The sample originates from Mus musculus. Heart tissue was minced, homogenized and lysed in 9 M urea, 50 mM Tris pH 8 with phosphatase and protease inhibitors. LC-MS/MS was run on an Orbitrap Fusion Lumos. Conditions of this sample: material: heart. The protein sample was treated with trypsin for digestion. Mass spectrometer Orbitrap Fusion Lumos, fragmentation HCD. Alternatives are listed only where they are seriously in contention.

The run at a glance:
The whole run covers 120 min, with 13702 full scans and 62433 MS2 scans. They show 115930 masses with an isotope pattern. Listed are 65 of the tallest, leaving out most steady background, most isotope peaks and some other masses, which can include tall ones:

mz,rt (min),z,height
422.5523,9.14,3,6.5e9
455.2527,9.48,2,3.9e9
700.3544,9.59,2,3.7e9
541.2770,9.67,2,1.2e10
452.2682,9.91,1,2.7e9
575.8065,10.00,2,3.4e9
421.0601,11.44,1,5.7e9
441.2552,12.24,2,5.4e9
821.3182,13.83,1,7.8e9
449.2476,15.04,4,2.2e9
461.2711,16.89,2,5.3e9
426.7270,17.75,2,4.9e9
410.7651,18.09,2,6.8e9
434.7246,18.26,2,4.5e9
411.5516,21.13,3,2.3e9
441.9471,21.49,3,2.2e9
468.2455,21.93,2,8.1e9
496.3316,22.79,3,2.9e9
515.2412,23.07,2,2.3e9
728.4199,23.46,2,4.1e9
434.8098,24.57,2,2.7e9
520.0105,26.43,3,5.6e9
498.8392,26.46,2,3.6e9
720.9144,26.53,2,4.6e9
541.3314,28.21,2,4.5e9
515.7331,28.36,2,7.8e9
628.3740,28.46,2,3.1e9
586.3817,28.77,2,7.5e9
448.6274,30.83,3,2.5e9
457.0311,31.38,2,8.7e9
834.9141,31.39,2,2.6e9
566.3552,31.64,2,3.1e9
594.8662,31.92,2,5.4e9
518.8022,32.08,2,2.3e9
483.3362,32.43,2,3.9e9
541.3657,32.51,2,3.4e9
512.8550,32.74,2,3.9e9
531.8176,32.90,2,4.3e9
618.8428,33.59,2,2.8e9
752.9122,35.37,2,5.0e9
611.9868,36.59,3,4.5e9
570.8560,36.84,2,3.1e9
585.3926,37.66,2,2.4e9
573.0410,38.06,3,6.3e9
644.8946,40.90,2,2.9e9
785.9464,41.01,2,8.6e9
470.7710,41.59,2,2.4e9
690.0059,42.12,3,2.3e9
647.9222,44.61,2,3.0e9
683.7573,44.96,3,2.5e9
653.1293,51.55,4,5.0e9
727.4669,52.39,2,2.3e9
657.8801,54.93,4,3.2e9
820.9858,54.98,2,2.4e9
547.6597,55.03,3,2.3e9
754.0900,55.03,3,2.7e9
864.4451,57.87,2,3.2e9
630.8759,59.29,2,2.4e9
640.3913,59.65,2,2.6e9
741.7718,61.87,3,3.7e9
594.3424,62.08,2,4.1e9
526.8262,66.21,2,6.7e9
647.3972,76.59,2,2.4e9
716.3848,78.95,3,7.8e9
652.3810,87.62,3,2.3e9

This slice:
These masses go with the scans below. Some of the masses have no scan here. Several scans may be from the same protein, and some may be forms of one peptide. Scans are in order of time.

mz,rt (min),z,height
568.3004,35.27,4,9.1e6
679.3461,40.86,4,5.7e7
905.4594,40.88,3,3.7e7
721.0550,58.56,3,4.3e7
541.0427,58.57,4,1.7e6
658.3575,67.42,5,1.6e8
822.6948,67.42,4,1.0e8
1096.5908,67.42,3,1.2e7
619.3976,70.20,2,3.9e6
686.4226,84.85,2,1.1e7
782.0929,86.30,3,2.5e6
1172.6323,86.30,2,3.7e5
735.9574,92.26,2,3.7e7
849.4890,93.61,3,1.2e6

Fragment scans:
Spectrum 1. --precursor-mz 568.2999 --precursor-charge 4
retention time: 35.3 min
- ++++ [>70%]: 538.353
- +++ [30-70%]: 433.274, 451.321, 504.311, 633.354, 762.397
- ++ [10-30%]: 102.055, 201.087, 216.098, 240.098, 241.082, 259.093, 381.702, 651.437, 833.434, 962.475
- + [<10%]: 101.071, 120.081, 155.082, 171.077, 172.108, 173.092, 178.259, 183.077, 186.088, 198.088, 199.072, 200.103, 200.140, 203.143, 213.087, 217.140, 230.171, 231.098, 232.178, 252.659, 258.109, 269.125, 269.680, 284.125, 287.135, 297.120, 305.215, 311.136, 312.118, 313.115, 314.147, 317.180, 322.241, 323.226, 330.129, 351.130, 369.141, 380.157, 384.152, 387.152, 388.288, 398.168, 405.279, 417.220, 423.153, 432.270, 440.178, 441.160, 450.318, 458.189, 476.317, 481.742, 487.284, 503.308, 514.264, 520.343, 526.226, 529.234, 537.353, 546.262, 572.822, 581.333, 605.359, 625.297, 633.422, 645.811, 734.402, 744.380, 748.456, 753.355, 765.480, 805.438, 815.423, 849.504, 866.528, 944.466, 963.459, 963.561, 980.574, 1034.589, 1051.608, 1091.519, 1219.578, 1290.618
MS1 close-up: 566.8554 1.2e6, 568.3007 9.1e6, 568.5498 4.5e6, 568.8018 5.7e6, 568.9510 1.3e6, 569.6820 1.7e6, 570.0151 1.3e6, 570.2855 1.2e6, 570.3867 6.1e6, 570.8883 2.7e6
Assigned peaks: [(101.071, "imm. Q"), (102.055, "imm. E"), (172.108, "internal-QA-CO"), (173.092, "internal-AE-CO"), (183.077, "internal-AE-H2O"), (186.088, "internal-AN"), (198.088, "internal-NT-H2O"), (200.103, "internal-QA"), (201.087, "internal-AE"), (216.098, "internal-NT"), (231.098, "internal-EE-CO"), (240.098, "internal-EQ-H2O"), (241.082, "internal-EE-H2O"), (258.109, "internal-EQ"), (259.093, "internal-EE"), (269.125, "internal-ANT-H2O"), (269.680, "y2^2+"), (287.135, "internal-ANT"), (305.215, "whole tag"), (312.118, "internal-AEE-H2O"), (314.147, "internal-QAN"), (330.129, "internal-AEE"), (369.141, "internal-EEQ-H2O"), (387.152, "internal-EEQ"), (405.279, "a1"), (433.274, "b1"), (451.321, "y1"), (458.189, "internal-AEEQ"), (476.317, "a2"), (487.284, "b2-NH3"), (504.311, "b2"), (520.343, "y2-H2O"), (538.353, "y2"), (581.333, "y8-H2O^2+"), (605.359, "a3"), (633.354, "b3"), (633.422, "y3-H2O"), (651.437, "y3"), (734.402, "a4"), (744.380, "b4-H2O"), (748.456, "y4-NH3"), (762.397, "b4"), (765.480, "y4"), (805.438, "a5"), (815.423, "b5-H2O"), (833.434, "b5"), (849.504, "y5-NH3"), (866.528, "y5"), (944.466, "b6-H2O"), (962.475, "b6"), (980.574, "y6"), (1034.589, "y7-NH3"), (1051.608, "y7"), (1091.519, "b7"), (1219.578, "b8"), (1290.618, "b9")]
Candidates:
1. (+304.21)-QAEEAEEQANTNLSK(+304.21), 0.99

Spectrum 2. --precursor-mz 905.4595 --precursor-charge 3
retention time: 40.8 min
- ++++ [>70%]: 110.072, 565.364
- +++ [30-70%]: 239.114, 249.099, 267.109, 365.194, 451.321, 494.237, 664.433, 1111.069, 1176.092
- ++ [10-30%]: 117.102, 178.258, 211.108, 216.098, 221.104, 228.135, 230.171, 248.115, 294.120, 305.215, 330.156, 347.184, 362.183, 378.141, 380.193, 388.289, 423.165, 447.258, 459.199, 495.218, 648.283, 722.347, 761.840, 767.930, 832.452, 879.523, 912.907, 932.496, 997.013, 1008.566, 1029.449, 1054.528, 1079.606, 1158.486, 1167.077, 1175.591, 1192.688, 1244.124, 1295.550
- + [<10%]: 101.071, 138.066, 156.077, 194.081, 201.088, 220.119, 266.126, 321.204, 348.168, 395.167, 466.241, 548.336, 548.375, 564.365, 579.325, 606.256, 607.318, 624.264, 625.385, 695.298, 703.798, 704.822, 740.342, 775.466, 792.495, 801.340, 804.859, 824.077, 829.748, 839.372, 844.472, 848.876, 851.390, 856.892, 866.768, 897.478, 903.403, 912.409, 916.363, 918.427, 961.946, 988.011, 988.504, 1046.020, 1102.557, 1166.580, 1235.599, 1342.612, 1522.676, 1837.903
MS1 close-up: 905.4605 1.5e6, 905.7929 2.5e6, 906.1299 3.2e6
Assigned peaks: [(101.071, "imm. Q"), (110.072, "imm. H"), (201.088, "internal-EA"), (211.108, "b2-NH3"), (216.098, "internal-SQ"), (228.135, "b2"), (239.114, "internal-HE-CO"), (249.099, "internal-HE-H2O"), (266.126, "internal-QH"), (267.109, "internal-HE"), (305.215, "whole tag"), (347.184, "b3-H2O"), (348.168, "b3-NH3"), (362.183, "internal-HEL-H2O"), (365.194, "b3"), (380.193, "internal-HEL"), (395.167, "internal-QHE"), (451.321, "y1"), (466.241, "a4"), (494.237, "b4"), (495.218, "internal-HELD"), (548.336, "y2-NH3"), (565.364, "y2"), (579.325, "a5"), (607.318, "b5"), (664.433, "y3"), (722.347, "b6"), (761.840, "b13^2+"), (767.930, "y11^2+"), (775.466, "y4-NH3"), (792.495, "y4"), (829.748, "y19^3+"), (832.452, "y12^2+"), (851.390, "b7"), (879.523, "y5"), (918.427, "b16^2+"), (932.496, "y14^2+"), (961.946, "b17^2+"), (988.011, "y15-H2O^2+"), (988.504, "y15-NH3^2+"), (997.013, "y15^2+"), (1008.566, "y6"), (1046.020, "y16-NH3^2+"), (1054.528, "y16^2+"), (1079.606, "y7"), (1102.557, "y17-NH3^2+"), (1111.069, "y17^2+"), (1166.580, "y18-H2O^2+"), (1167.077, "y18-NH3^2+"), (1175.591, "y18^2+"), (1176.092, "y18^2+ isotope"), (1192.688, "y8"), (1235.599, "y19-NH3^2+"), (1244.124, "y19^2+"), (1522.676, "b13")]
Candidates:
1. VQHELDEAEERADIAESQVNK(+304.21), 0.99

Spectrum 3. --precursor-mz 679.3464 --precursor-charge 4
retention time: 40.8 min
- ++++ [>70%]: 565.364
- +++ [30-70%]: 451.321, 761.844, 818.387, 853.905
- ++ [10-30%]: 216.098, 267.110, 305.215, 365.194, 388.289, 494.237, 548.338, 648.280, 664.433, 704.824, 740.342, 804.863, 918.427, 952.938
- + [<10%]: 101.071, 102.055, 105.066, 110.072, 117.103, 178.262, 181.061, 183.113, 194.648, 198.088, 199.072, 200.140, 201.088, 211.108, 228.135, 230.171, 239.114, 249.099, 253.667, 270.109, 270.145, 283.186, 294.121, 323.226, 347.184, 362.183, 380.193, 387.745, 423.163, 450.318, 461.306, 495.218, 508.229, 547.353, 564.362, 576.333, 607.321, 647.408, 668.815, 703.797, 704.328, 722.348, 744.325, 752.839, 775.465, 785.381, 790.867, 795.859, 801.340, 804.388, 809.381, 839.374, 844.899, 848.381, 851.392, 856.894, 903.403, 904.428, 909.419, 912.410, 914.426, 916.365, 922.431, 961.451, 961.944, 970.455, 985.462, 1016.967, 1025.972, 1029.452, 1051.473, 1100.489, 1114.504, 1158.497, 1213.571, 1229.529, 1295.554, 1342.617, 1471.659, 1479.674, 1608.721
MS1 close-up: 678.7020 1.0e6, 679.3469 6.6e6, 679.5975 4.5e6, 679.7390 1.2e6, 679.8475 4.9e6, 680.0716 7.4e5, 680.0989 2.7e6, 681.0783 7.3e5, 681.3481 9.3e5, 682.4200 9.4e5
The same neutral mass as scan 2, at another charge and at about the same time. Shared peaks include scan 2's b6, b7, b13^2+, b16^2+, b17^2+, y1, y2 and y3.
Assigned peaks: [(101.071, "imm. Q"), (102.055, "imm. E"), (110.072, "imm. H"), (198.088, "internal-SQ-H2O"), (200.140, "a2"), (201.088, "internal-EA"), (211.108, "b2-NH3"), (216.098, "internal-SQ"), (228.135, "b2"), (239.114, "internal-HE-CO"), (249.099, "internal-HE-H2O"), (267.110, "internal-HE"), (283.186, "y2^2+"), (305.215, "whole tag"), (347.184, "b3-H2O"), (362.183, "internal-HEL-H2O"), (365.194, "b3"), (380.193, "internal-HEL"), (451.321, "y1"), (494.237, "b4"), (495.218, "internal-HELD"), (508.229, "b13^3+"), (547.353, "y2-H2O"), (548.338, "y2-NH3"), (565.364, "y2"), (607.321, "b5"), (647.408, "y3-NH3"), (664.433, "y3"), (668.815, "b11^2+"), (704.328, "b12^2+"), (722.348, "b6"), (752.839, "b13-H2O^2+"), (761.844, "b13^2+"), (775.465, "y4-NH3"), (809.381, "b14-H2O^2+"), (818.387, "b14^2+"), (844.899, "b15-H2O^2+"), (851.392, "b7"), (853.905, "b15^2+"), (909.419, "b16-H2O^2+"), (918.427, "b16^2+"), (922.431, "b8"), (952.938, "b17-H2O^2+"), (961.944, "b17^2+"), (1016.967, "b18-H2O^2+"), (1025.972, "b18^2+"), (1051.473, "b9")]
Candidates:
1. VQHELDEAEERADIAESQVNK(+304.21), 0.99

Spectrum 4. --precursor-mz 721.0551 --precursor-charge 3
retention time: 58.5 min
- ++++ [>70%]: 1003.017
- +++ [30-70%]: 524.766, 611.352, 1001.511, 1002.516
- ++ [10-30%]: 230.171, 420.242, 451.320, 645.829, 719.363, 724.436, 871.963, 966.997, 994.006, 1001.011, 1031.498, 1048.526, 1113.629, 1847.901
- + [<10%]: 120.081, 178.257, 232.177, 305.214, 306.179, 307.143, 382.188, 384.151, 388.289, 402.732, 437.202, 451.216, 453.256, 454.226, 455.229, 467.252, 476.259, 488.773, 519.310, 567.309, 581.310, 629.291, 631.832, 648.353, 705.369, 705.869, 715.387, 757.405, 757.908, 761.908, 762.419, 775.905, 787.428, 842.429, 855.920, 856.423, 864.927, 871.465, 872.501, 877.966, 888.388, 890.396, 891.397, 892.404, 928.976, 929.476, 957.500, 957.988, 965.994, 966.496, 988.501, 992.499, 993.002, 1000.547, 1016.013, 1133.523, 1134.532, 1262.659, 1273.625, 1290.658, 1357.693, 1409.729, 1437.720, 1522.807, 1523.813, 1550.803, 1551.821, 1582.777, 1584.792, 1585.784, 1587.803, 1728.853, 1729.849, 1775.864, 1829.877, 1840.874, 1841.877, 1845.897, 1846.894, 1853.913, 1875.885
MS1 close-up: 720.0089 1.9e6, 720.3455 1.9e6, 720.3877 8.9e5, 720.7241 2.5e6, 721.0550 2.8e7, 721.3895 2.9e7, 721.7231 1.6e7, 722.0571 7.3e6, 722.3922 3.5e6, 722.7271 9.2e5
Assigned peaks: [(120.081, "imm. F"), (305.214, "whole tag"), (306.179, "y2^2+"), (402.732, "b4^2+"), (420.242, "b1"), (451.320, "y1"), (467.252, "b5^2+"), (519.310, "b2"), (524.766, "b6^2+"), (581.310, "b7^2+"), (611.352, "y2"), (645.829, "b8^2+"), (648.353, "b3"), (719.363, "b9^2+"), (724.436, "y3"), (757.405, "y9^2+"), (757.908, "y9^2+ isotope"), (775.905, "b10^2+"), (787.428, "b4-NH3"), (855.920, "b11^2+"), (856.423, "b11^2+ isotope"), (871.465, "y11^2+"), (1000.547, "y5"), (1031.498, "b6-NH3"), (1048.526, "b6"), (1113.629, "y6"), (1262.659, "a8"), (1273.625, "b8-NH3"), (1290.658, "b8"), (1357.693, "y8"), (1409.729, "a9"), (1437.720, "b9"), (1522.807, "a10"), (1523.813, "a10 isotope"), (1550.803, "b10")]
Candidates:
1. (+304.21)-DVEREDIEFIC(+57.02)K(+304.21), 0.99

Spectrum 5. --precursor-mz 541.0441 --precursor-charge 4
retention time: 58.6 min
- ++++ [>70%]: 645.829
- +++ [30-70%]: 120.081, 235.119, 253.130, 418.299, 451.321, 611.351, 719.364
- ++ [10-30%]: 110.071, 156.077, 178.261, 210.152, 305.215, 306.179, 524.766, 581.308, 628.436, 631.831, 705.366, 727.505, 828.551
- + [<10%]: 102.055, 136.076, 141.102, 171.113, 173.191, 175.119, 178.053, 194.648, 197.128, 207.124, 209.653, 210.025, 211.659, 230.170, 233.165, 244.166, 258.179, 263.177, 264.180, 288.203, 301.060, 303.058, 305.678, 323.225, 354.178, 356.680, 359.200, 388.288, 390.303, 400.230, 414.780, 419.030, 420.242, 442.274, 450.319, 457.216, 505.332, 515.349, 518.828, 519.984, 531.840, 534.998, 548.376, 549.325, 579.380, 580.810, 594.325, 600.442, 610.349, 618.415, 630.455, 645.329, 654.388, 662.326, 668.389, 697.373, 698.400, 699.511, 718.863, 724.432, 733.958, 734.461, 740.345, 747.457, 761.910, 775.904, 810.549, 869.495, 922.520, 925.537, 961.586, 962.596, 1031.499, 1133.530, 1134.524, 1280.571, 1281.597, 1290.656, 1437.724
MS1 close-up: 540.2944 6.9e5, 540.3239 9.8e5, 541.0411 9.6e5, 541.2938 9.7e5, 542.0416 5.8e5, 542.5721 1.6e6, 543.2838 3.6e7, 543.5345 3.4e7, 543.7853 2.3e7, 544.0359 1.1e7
The same neutral mass as scan 4, at another charge and at about the same time. Recurring here: that scan's b8^2+, b9, b9^2+, b10^2+, y1, y2, y2^2+ and y3.
Assigned peaks: [(102.055, "imm. E"), (120.081, "imm. F"), (305.215, "whole tag"), (306.179, "y2^2+"), (420.242, "b1"), (451.321, "y1"), (524.766, "b6^2+"), (581.308, "b7^2+"), (594.325, "y2-NH3"), (611.351, "y2"), (645.829, "b8^2+"), (719.364, "b9^2+"), (724.432, "y3"), (775.904, "b10^2+"), (1031.499, "b6-NH3"), (1290.656, "b8"), (1437.724, "b9")]
Candidates:
1. (+304.21)-DVEREDIEFIC(+57.02)K(+304.21), 0.99

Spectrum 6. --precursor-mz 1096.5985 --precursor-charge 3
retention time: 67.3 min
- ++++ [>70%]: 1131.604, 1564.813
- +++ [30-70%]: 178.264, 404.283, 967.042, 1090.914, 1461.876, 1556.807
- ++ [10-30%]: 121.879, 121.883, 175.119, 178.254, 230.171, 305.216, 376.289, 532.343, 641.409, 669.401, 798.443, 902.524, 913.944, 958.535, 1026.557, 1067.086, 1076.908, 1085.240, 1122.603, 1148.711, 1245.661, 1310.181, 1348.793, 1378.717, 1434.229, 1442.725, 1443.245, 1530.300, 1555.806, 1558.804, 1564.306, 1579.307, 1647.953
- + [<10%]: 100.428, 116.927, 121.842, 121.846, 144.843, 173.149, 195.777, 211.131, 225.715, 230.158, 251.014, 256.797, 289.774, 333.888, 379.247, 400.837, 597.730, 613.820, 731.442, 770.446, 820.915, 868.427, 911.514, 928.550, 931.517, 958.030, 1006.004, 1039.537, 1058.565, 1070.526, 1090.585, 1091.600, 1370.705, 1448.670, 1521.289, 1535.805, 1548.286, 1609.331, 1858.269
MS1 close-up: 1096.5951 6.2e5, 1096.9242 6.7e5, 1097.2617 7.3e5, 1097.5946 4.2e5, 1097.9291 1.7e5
Assigned peaks: [(175.119, "y1"), (305.216, "whole tag"), (376.289, "a1"), (404.283, "b1"), (532.343, "b2"), (613.820, "b8^2+"), (641.409, "a3"), (669.401, "b3"), (731.442, "y10^2+"), (770.446, "a4"), (798.443, "b4"), (820.915, "b11^2+"), (902.524, "y13^2+"), (913.944, "b13^2+"), (958.030, "y14-H2O^2+"), (958.535, "y14-NH3^2+"), (967.042, "y14^2+"), (1006.004, "b15^2+"), (1026.557, "b6"), (1058.565, "y16-NH3^2+"), (1067.086, "y16^2+"), (1070.526, "b16^2+"), (1090.585, "p-H2O^3+"), (1090.914, "p-NH3^3+"), (1122.603, "y17-H2O^2+"), (1131.604, "y17^2+"), (1148.711, "y7"), (1245.661, "y19^2+"), (1310.181, "y20^2+"), (1348.793, "y9"), (1378.717, "y21^2+"), (1434.229, "y22-NH3^2+"), (1461.876, "y10"), (1647.953, "y12")]
Candidates:
1. (+304.21)-VQHELDEAEERADIAESQVNK(+304.21)LR, 0.90

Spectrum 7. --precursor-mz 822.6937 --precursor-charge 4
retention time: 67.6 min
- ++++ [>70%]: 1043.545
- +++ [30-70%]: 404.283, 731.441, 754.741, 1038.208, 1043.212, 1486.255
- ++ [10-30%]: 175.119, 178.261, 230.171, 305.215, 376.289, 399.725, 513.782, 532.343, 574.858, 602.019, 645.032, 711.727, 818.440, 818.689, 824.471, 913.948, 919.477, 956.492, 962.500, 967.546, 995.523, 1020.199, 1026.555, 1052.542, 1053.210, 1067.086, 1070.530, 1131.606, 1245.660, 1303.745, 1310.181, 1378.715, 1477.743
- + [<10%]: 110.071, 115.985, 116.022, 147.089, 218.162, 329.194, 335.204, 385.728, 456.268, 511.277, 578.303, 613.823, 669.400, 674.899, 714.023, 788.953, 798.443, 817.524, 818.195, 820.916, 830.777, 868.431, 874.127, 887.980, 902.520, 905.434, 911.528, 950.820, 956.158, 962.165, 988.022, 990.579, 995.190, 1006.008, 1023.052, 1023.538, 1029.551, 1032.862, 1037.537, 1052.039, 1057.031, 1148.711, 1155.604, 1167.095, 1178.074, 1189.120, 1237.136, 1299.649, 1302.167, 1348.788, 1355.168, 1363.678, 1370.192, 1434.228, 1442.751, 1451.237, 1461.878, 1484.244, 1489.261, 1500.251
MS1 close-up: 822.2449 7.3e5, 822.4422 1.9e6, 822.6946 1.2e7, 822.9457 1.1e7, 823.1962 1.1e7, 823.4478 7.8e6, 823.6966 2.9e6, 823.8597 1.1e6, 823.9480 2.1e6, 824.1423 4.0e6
The same neutral mass as scan 6, in a different charge state and at about the same time. Shared peaks include that scan's y10, y10^2+, y13^2+, y16^2+, y17^2+, y19^2+, y20^2+ and y21^2+.
Assigned peaks: [(110.071, "imm. H"), (175.119, "y1"), (305.215, "whole tag"), (335.204, "b3^2+"), (376.289, "a1"), (399.725, "b4^2+"), (404.283, "b1"), (456.268, "b5^2+"), (513.782, "b6^2+"), (532.343, "b2"), (574.858, "y7^2+"), (578.303, "b7^2+"), (602.019, "y13^3+"), (613.823, "b8^2+"), (645.032, "y14^3+"), (669.400, "b3"), (674.899, "y9^2+"), (711.727, "y16^3+"), (714.023, "b16^3+"), (731.441, "y10^2+"), (754.741, "y17^3+"), (788.953, "y11^2+"), (798.443, "b4"), (817.524, "y4-NH3"), (818.195, "p-H2O^4+"), (818.440, "p-NH3^4+"), (818.689, "p-NH3^4+ isotope"), (820.916, "b11^2+"), (824.471, "y12^2+"), (830.777, "y19^3+"), (902.520, "y13^2+"), (905.434, "b13-NH3^2+"), (911.528, "b5"), (913.948, "b13^2+"), (919.477, "y21^3+"), (962.165, "y22^3+"), (962.500, "y22^3+ isotope"), (1006.008, "b15^2+"), (1023.052, "y15-NH3^2+"), (1026.555, "b6"), (1067.086, "y16^2+"), (1070.530, "b16^2+"), (1131.606, "y17^2+"), (1148.711, "y7"), (1155.604, "b7"), (1178.074, "b18^2+"), (1189.120, "y18^2+"), (1245.660, "y19^2+"), (1310.181, "y20^2+"), (1348.788, "y9"), (1370.192, "y21-NH3^2+"), (1378.715, "y21^2+"), (1434.228, "y22-NH3^2+"), (1442.751, "y22^2+"), (1461.878, "y10")]
Candidates:
1. (+304.21)-VQHELDEAEERADIAESQVNK(+304.21)LR, 0.99

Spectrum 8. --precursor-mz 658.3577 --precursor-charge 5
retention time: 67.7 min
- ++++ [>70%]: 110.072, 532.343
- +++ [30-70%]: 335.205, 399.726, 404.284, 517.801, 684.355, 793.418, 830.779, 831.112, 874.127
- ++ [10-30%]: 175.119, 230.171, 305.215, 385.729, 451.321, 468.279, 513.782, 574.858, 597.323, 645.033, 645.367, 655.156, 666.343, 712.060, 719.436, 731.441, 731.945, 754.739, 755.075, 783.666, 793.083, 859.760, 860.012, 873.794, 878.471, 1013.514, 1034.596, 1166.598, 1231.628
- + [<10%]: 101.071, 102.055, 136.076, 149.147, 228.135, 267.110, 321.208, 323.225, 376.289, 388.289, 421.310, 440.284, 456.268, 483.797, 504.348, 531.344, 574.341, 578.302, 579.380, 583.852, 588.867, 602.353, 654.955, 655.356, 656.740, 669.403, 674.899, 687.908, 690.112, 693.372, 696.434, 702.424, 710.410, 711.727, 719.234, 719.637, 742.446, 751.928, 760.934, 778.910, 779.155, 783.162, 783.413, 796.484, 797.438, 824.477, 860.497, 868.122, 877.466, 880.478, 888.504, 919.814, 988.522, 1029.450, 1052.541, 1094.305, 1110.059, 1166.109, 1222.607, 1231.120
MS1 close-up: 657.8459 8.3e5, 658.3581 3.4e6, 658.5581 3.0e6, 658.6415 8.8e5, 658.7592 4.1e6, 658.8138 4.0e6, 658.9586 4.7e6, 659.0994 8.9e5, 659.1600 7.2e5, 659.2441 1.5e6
Same neutral mass as scan 7, in a different charge state and at about the same time. Shared peaks include scan 7's y7^2+, y9^2+, y10^2+, y12^2+, y14^3+, y16^3+, y17^3+ and y19^3+.
Assigned peaks: [(101.071, "imm. Q"), (102.055, "imm. E"), (110.072, "imm. H"), (175.119, "y1"), (305.215, "whole tag"), (335.205, "b3^2+"), (376.289, "a1"), (399.726, "b4^2+"), (404.284, "b1"), (456.268, "b5^2+"), (504.348, "a2"), (513.782, "b6^2+"), (531.344, "y6^2+"), (532.343, "b2"), (574.858, "y7^2+"), (578.302, "b7^2+"), (645.033, "y14^3+"), (645.367, "y14^3+ isotope"), (654.955, "p-NH3^5+"), (655.156, "p-NH3^5+ isotope"), (655.356, "p-NH3^5+ 2nd isotope"), (669.403, "b3"), (674.899, "y9^2+"), (711.727, "y16^3+"), (731.441, "y10^2+"), (731.945, "y10^2+ isotope"), (754.739, "y17^3+"), (755.075, "y17^3+ isotope"), (793.083, "y18^3+"), (793.418, "y18^3+ isotope"), (824.477, "y12^2+"), (830.779, "y19^3+"), (831.112, "y19^3+ isotope"), (873.794, "y20^3+")]
Candidates:
1. (+304.21)-VQHELDEAEERADIAESQVNK(+304.21)LR, 0.99

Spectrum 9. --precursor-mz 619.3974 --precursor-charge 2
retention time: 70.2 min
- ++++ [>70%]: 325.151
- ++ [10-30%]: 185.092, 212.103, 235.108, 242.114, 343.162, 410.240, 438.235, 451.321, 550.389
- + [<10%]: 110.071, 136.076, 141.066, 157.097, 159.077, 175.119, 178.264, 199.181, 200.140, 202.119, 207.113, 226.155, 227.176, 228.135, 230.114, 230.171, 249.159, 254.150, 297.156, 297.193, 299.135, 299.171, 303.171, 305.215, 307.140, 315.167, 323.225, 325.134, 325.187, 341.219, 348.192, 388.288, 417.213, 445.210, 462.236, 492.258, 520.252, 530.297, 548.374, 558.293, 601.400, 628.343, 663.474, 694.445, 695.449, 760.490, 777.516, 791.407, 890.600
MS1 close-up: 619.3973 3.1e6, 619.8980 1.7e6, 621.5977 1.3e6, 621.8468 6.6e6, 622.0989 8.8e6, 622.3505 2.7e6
Assigned peaks: [(136.076, "imm. Y"), (207.113, "a2"), (235.108, "b2"), (305.215, "whole tag"), (341.219, "internal-ILN"), (348.192, "b3"), (451.321, "y1"), (550.389, "y2"), (558.293, "b5-NH3"), (663.474, "y3"), (760.490, "y4-NH3"), (777.516, "y4"), (890.600, "y5")]
Candidates:
1. AYILNLVK(+304.21), 0.99

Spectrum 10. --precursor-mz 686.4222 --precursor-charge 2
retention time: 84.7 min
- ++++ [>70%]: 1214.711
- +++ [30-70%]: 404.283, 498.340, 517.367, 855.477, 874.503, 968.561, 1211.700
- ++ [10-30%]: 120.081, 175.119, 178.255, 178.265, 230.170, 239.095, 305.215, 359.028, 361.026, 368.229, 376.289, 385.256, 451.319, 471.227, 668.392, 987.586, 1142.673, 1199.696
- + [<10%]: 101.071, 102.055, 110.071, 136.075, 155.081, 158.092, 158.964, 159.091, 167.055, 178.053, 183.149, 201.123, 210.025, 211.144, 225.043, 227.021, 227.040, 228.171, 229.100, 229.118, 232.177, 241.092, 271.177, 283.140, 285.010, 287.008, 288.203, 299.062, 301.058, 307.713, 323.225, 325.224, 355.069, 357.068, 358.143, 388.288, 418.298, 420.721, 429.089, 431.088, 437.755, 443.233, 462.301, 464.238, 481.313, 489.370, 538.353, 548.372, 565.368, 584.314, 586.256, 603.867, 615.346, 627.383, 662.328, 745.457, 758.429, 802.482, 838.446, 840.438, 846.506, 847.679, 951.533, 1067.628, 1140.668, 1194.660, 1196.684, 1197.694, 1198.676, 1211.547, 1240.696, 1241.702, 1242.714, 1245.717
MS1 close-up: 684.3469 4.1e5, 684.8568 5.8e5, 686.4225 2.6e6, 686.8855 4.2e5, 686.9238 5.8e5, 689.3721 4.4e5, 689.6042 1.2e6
Assigned peaks: [(102.055, "imm. E"), (158.092, "y1-NH3"), (175.119, "y1"), (271.177, "y2-NH3"), (288.203, "y2"), (305.215, "whole tag"), (358.143, "internal-PME"), (368.229, "y3-NH3"), (376.289, "a1"), (385.256, "y3"), (404.283, "b1"), (471.227, "internal-LPME"), (481.313, "y4-NH3"), (489.370, "a2"), (498.340, "y4"), (517.367, "b2"), (627.383, "y5"), (745.457, "b4"), (758.429, "y6"), (838.446, "y7-NH3"), (846.506, "a5"), (855.477, "y7"), (874.503, "b5"), (951.533, "y8-NH3"), (968.561, "y8"), (987.586, "b6")]
Candidates:
1. (+304.21)-VLPMELPIR, 0.99

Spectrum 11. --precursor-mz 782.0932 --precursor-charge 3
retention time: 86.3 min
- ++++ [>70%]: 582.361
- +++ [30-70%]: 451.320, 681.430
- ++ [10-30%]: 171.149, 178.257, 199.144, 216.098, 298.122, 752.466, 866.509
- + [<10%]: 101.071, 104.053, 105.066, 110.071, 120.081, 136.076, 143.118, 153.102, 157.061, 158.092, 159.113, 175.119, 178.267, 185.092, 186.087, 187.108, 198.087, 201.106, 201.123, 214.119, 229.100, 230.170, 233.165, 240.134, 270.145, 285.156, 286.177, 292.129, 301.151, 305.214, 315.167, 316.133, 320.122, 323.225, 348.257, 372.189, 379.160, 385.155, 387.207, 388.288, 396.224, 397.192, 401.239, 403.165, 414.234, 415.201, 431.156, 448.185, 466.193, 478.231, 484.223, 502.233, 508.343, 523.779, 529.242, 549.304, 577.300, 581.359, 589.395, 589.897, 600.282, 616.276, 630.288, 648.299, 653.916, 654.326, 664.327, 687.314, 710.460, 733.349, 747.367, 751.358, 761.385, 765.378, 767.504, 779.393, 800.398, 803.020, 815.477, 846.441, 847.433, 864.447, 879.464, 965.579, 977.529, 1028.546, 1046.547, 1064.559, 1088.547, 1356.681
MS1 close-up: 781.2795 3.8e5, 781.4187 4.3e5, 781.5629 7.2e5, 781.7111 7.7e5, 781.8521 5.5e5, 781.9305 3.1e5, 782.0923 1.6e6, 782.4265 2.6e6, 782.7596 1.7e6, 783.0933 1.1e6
Assigned peaks: [(101.071, "imm. Q"), (104.053, "imm. M"), (136.076, "imm. Y"), (158.092, "internal-NA-CO"), (159.113, "internal-VS-CO"), (171.149, "a2"), (185.092, "internal-SP"), (186.087, "internal-NA"), (187.108, "internal-VS"), (198.087, "internal-SQ-H2O"), (199.144, "b2"), (201.106, "internal-PM-CO"), (201.123, "internal-SL"), (214.119, "internal-VN"), (216.098, "internal-SQ"), (229.100, "internal-PM"), (285.156, "internal-VNA"), (286.177, "b3"), (292.129, "internal-QY"), (298.122, "internal-SPM-H2O"), (301.151, "internal-SVN"), (305.214, "whole tag"), (315.167, "internal-VSQ"), (316.133, "internal-SPM"), (372.189, "internal-SVNA"), (379.160, "internal-SQY"), (396.224, "b4-H2O"), (401.239, "internal-SSLL"), (403.165, "internal-SPMS"), (414.234, "b4"), (415.201, "internal-PMSV"), (451.320, "y1"), (466.193, "internal-SQYS"), (478.231, "internal-VSQY"), (529.242, "internal-PMSVN"), (549.304, "a5"), (577.300, "b5"), (582.361, "y2"), (600.282, "internal-PMSVNA"), (664.327, "b6"), (681.430, "y3"), (733.349, "b7-H2O"), (751.358, "b7"), (752.466, "y4"), (846.441, "b8-H2O"), (864.447, "b8"), (866.509, "y5"), (965.579, "y6"), (977.529, "b9"), (1046.547, "b10-H2O"), (1064.559, "b10")]
Candidates:
1. VVSQYSSLLSPMSVNAVMK(+304.21), 0.99

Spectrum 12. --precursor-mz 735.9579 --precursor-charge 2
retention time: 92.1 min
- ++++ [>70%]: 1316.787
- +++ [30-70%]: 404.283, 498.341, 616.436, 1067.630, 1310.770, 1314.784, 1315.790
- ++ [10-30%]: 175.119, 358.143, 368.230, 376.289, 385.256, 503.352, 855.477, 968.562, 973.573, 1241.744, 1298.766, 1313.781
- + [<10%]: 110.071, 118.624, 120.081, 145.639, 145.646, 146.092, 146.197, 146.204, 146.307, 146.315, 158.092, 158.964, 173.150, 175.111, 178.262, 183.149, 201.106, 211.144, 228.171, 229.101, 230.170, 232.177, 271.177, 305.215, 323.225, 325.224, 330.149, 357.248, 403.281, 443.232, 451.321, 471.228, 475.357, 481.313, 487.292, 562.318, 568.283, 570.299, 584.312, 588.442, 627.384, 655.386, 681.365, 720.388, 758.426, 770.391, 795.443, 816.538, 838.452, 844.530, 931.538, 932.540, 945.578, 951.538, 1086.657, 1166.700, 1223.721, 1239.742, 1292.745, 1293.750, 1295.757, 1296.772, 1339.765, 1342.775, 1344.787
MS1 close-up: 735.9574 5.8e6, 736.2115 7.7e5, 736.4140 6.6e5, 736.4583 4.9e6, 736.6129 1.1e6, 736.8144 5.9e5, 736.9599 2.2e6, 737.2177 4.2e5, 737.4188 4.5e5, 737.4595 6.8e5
Compared with scan 10, this peptide measures about 99.07 Da heavier. The peaks in common include scan 10's b1, y1, y3, y4, y5, y6, y7 and y8. Moved by the same mass: that scan's b2 to 616.436 (b3 here), b4 to 844.530 (b5 here), b5 to 973.573 (b6 here), b6 to 1086.657 (b7 here).
Assigned peaks: [(158.092, "y1-NH3"), (175.119, "y1"), (183.149, "internal-LP-CO"), (201.106, "internal-PM-CO"), (211.144, "internal-LP"), (229.101, "internal-PM"), (271.177, "y2-NH3"), (305.215, "whole tag"), (358.143, "internal-PME"), (368.230, "y3-NH3"), (376.289, "a1"), (385.256, "y3"), (404.283, "b1"), (471.228, "internal-LPME"), (475.357, "a2"), (481.313, "y4-NH3"), (498.341, "y4"), (503.352, "b2"), (568.283, "internal-PMELP"), (588.442, "a3"), (616.436, "b3"), (627.384, "y5"), (681.365, "internal-PMELPI"), (758.426, "y6"), (816.538, "a5"), (838.452, "y7-NH3"), (844.530, "b5"), (855.477, "y7"), (945.578, "a6"), (951.538, "y8-NH3"), (968.562, "y8"), (973.573, "b6"), (1067.630, "y9"), (1086.657, "b7")]
Candidates:
1. (+304.21)-VVLPMELPIR, 0.99

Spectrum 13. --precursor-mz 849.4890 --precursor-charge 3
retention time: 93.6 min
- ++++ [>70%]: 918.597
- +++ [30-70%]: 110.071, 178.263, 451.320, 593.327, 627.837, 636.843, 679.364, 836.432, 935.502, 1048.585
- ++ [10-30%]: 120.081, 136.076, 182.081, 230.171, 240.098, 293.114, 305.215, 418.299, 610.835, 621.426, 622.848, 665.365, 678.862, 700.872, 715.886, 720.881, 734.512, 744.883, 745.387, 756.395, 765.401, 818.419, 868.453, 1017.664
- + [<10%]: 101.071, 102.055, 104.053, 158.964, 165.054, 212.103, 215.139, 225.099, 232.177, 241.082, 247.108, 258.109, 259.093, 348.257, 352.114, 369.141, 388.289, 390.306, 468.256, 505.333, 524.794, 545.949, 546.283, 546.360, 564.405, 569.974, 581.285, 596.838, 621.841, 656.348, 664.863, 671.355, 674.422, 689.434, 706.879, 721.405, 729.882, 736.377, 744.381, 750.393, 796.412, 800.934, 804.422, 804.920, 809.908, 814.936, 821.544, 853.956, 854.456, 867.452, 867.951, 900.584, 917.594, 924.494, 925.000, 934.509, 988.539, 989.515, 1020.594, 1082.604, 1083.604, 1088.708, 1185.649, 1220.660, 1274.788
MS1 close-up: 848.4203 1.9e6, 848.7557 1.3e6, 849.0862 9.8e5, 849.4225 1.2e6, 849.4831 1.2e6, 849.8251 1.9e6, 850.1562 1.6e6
Assigned peaks: [(102.055, "imm. E"), (110.071, "imm. H"), (225.099, "internal-HS"), (305.215, "whole tag"), (390.306, "a1"), (418.299, "b1"), (451.320, "y1"), (505.333, "b2"), (564.405, "y2"), (593.327, "b8^2+"), (621.426, "y3"), (627.837, "b9-H2O^2+"), (636.843, "b9^2+"), (720.881, "b10-H2O^2+"), (721.405, "b4"), (729.882, "b10^2+"), (734.512, "y4"), (756.395, "b11-H2O^2+"), (765.401, "b11^2+"), (814.936, "b12^2+"), (818.419, "b5-H2O"), (821.544, "y5"), (836.432, "b5"), (854.456, "b13-H2O^2+"), (900.584, "y6-H2O"), (918.597, "y6"), (935.502, "b6"), (1017.664, "y7"), (1020.594, "a7"), (1048.585, "b7"), (1088.708, "y8"), (1185.649, "b8"), (1274.788, "y9")]
Candidates:
1. (+304.21)-ISSEDVLHSWAVPSLGLK(+304.21), 0.99

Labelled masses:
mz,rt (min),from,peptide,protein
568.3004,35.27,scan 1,(+304.21)-QAEEAEEQANTNLSK(+304.21),Myh6 (or a close relative)
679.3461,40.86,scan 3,VQHELDEAEERADIAESQVNK(+304.21),Myh6 (or a close relative)
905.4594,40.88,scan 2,VQHELDEAEERADIAESQVNK(+304.21),Myh6 (or a close relative)
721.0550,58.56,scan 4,(+304.21)-DVEREDIEFIC(+57.02)K(+304.21),Cct4
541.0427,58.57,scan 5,(+304.21)-DVEREDIEFIC(+57.02)K(+304.21),Cct4
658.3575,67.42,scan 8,(+304.21)-VQHELDEAEERADIAESQVNK(+304.21)LR,Myh6 (or a close relative)
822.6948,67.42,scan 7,(+304.21)-VQHELDEAEERADIAESQVNK(+304.21)LR,Myh6 (or a close relative)
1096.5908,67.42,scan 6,(+304.21)-VQHELDEAEERADIAESQVNK(+304.21)LR,Myh6 (or a close relative)
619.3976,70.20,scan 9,AYILNLVK(+304.21),Cct4
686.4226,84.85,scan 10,(+304.21)-VLPMELPIR,Mtco2
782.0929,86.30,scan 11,VVSQYSSLLSPMSVNAVMK(+304.21),Cct4
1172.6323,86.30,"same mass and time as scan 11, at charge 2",VVSQYSSLLSPMSVNAVMK(+304.21),Cct4
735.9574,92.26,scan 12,(+304.21)-VVLPMELPIR,Mtco2
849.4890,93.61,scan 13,(+304.21)-ISSEDVLHSWAVPSLGLK(+304.21),Mtco2

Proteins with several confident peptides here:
- Scans 1, 2, 3, 6, 7 and 8: 3 peptides of Myosin-6 (Myh6, Q02566). These scans cover residues 1883-1897 and 1901-1923 of its 1938 residues. Each could also come from a close relative.
- Scans 4, 5, 9 and 11: 3 peptides of T-complex protein 1 subunit delta (Cct4, P80315). These scans cover residues 175-193, 281-288 and 327-338 of its 539 residues.
- Scans 10, 12 and 13: 3 peptides of Cytochrome c oxidase subunit 2 (Mtco2, P00405). These scans cover residues 142-151 and 154-171 of its 227 residues.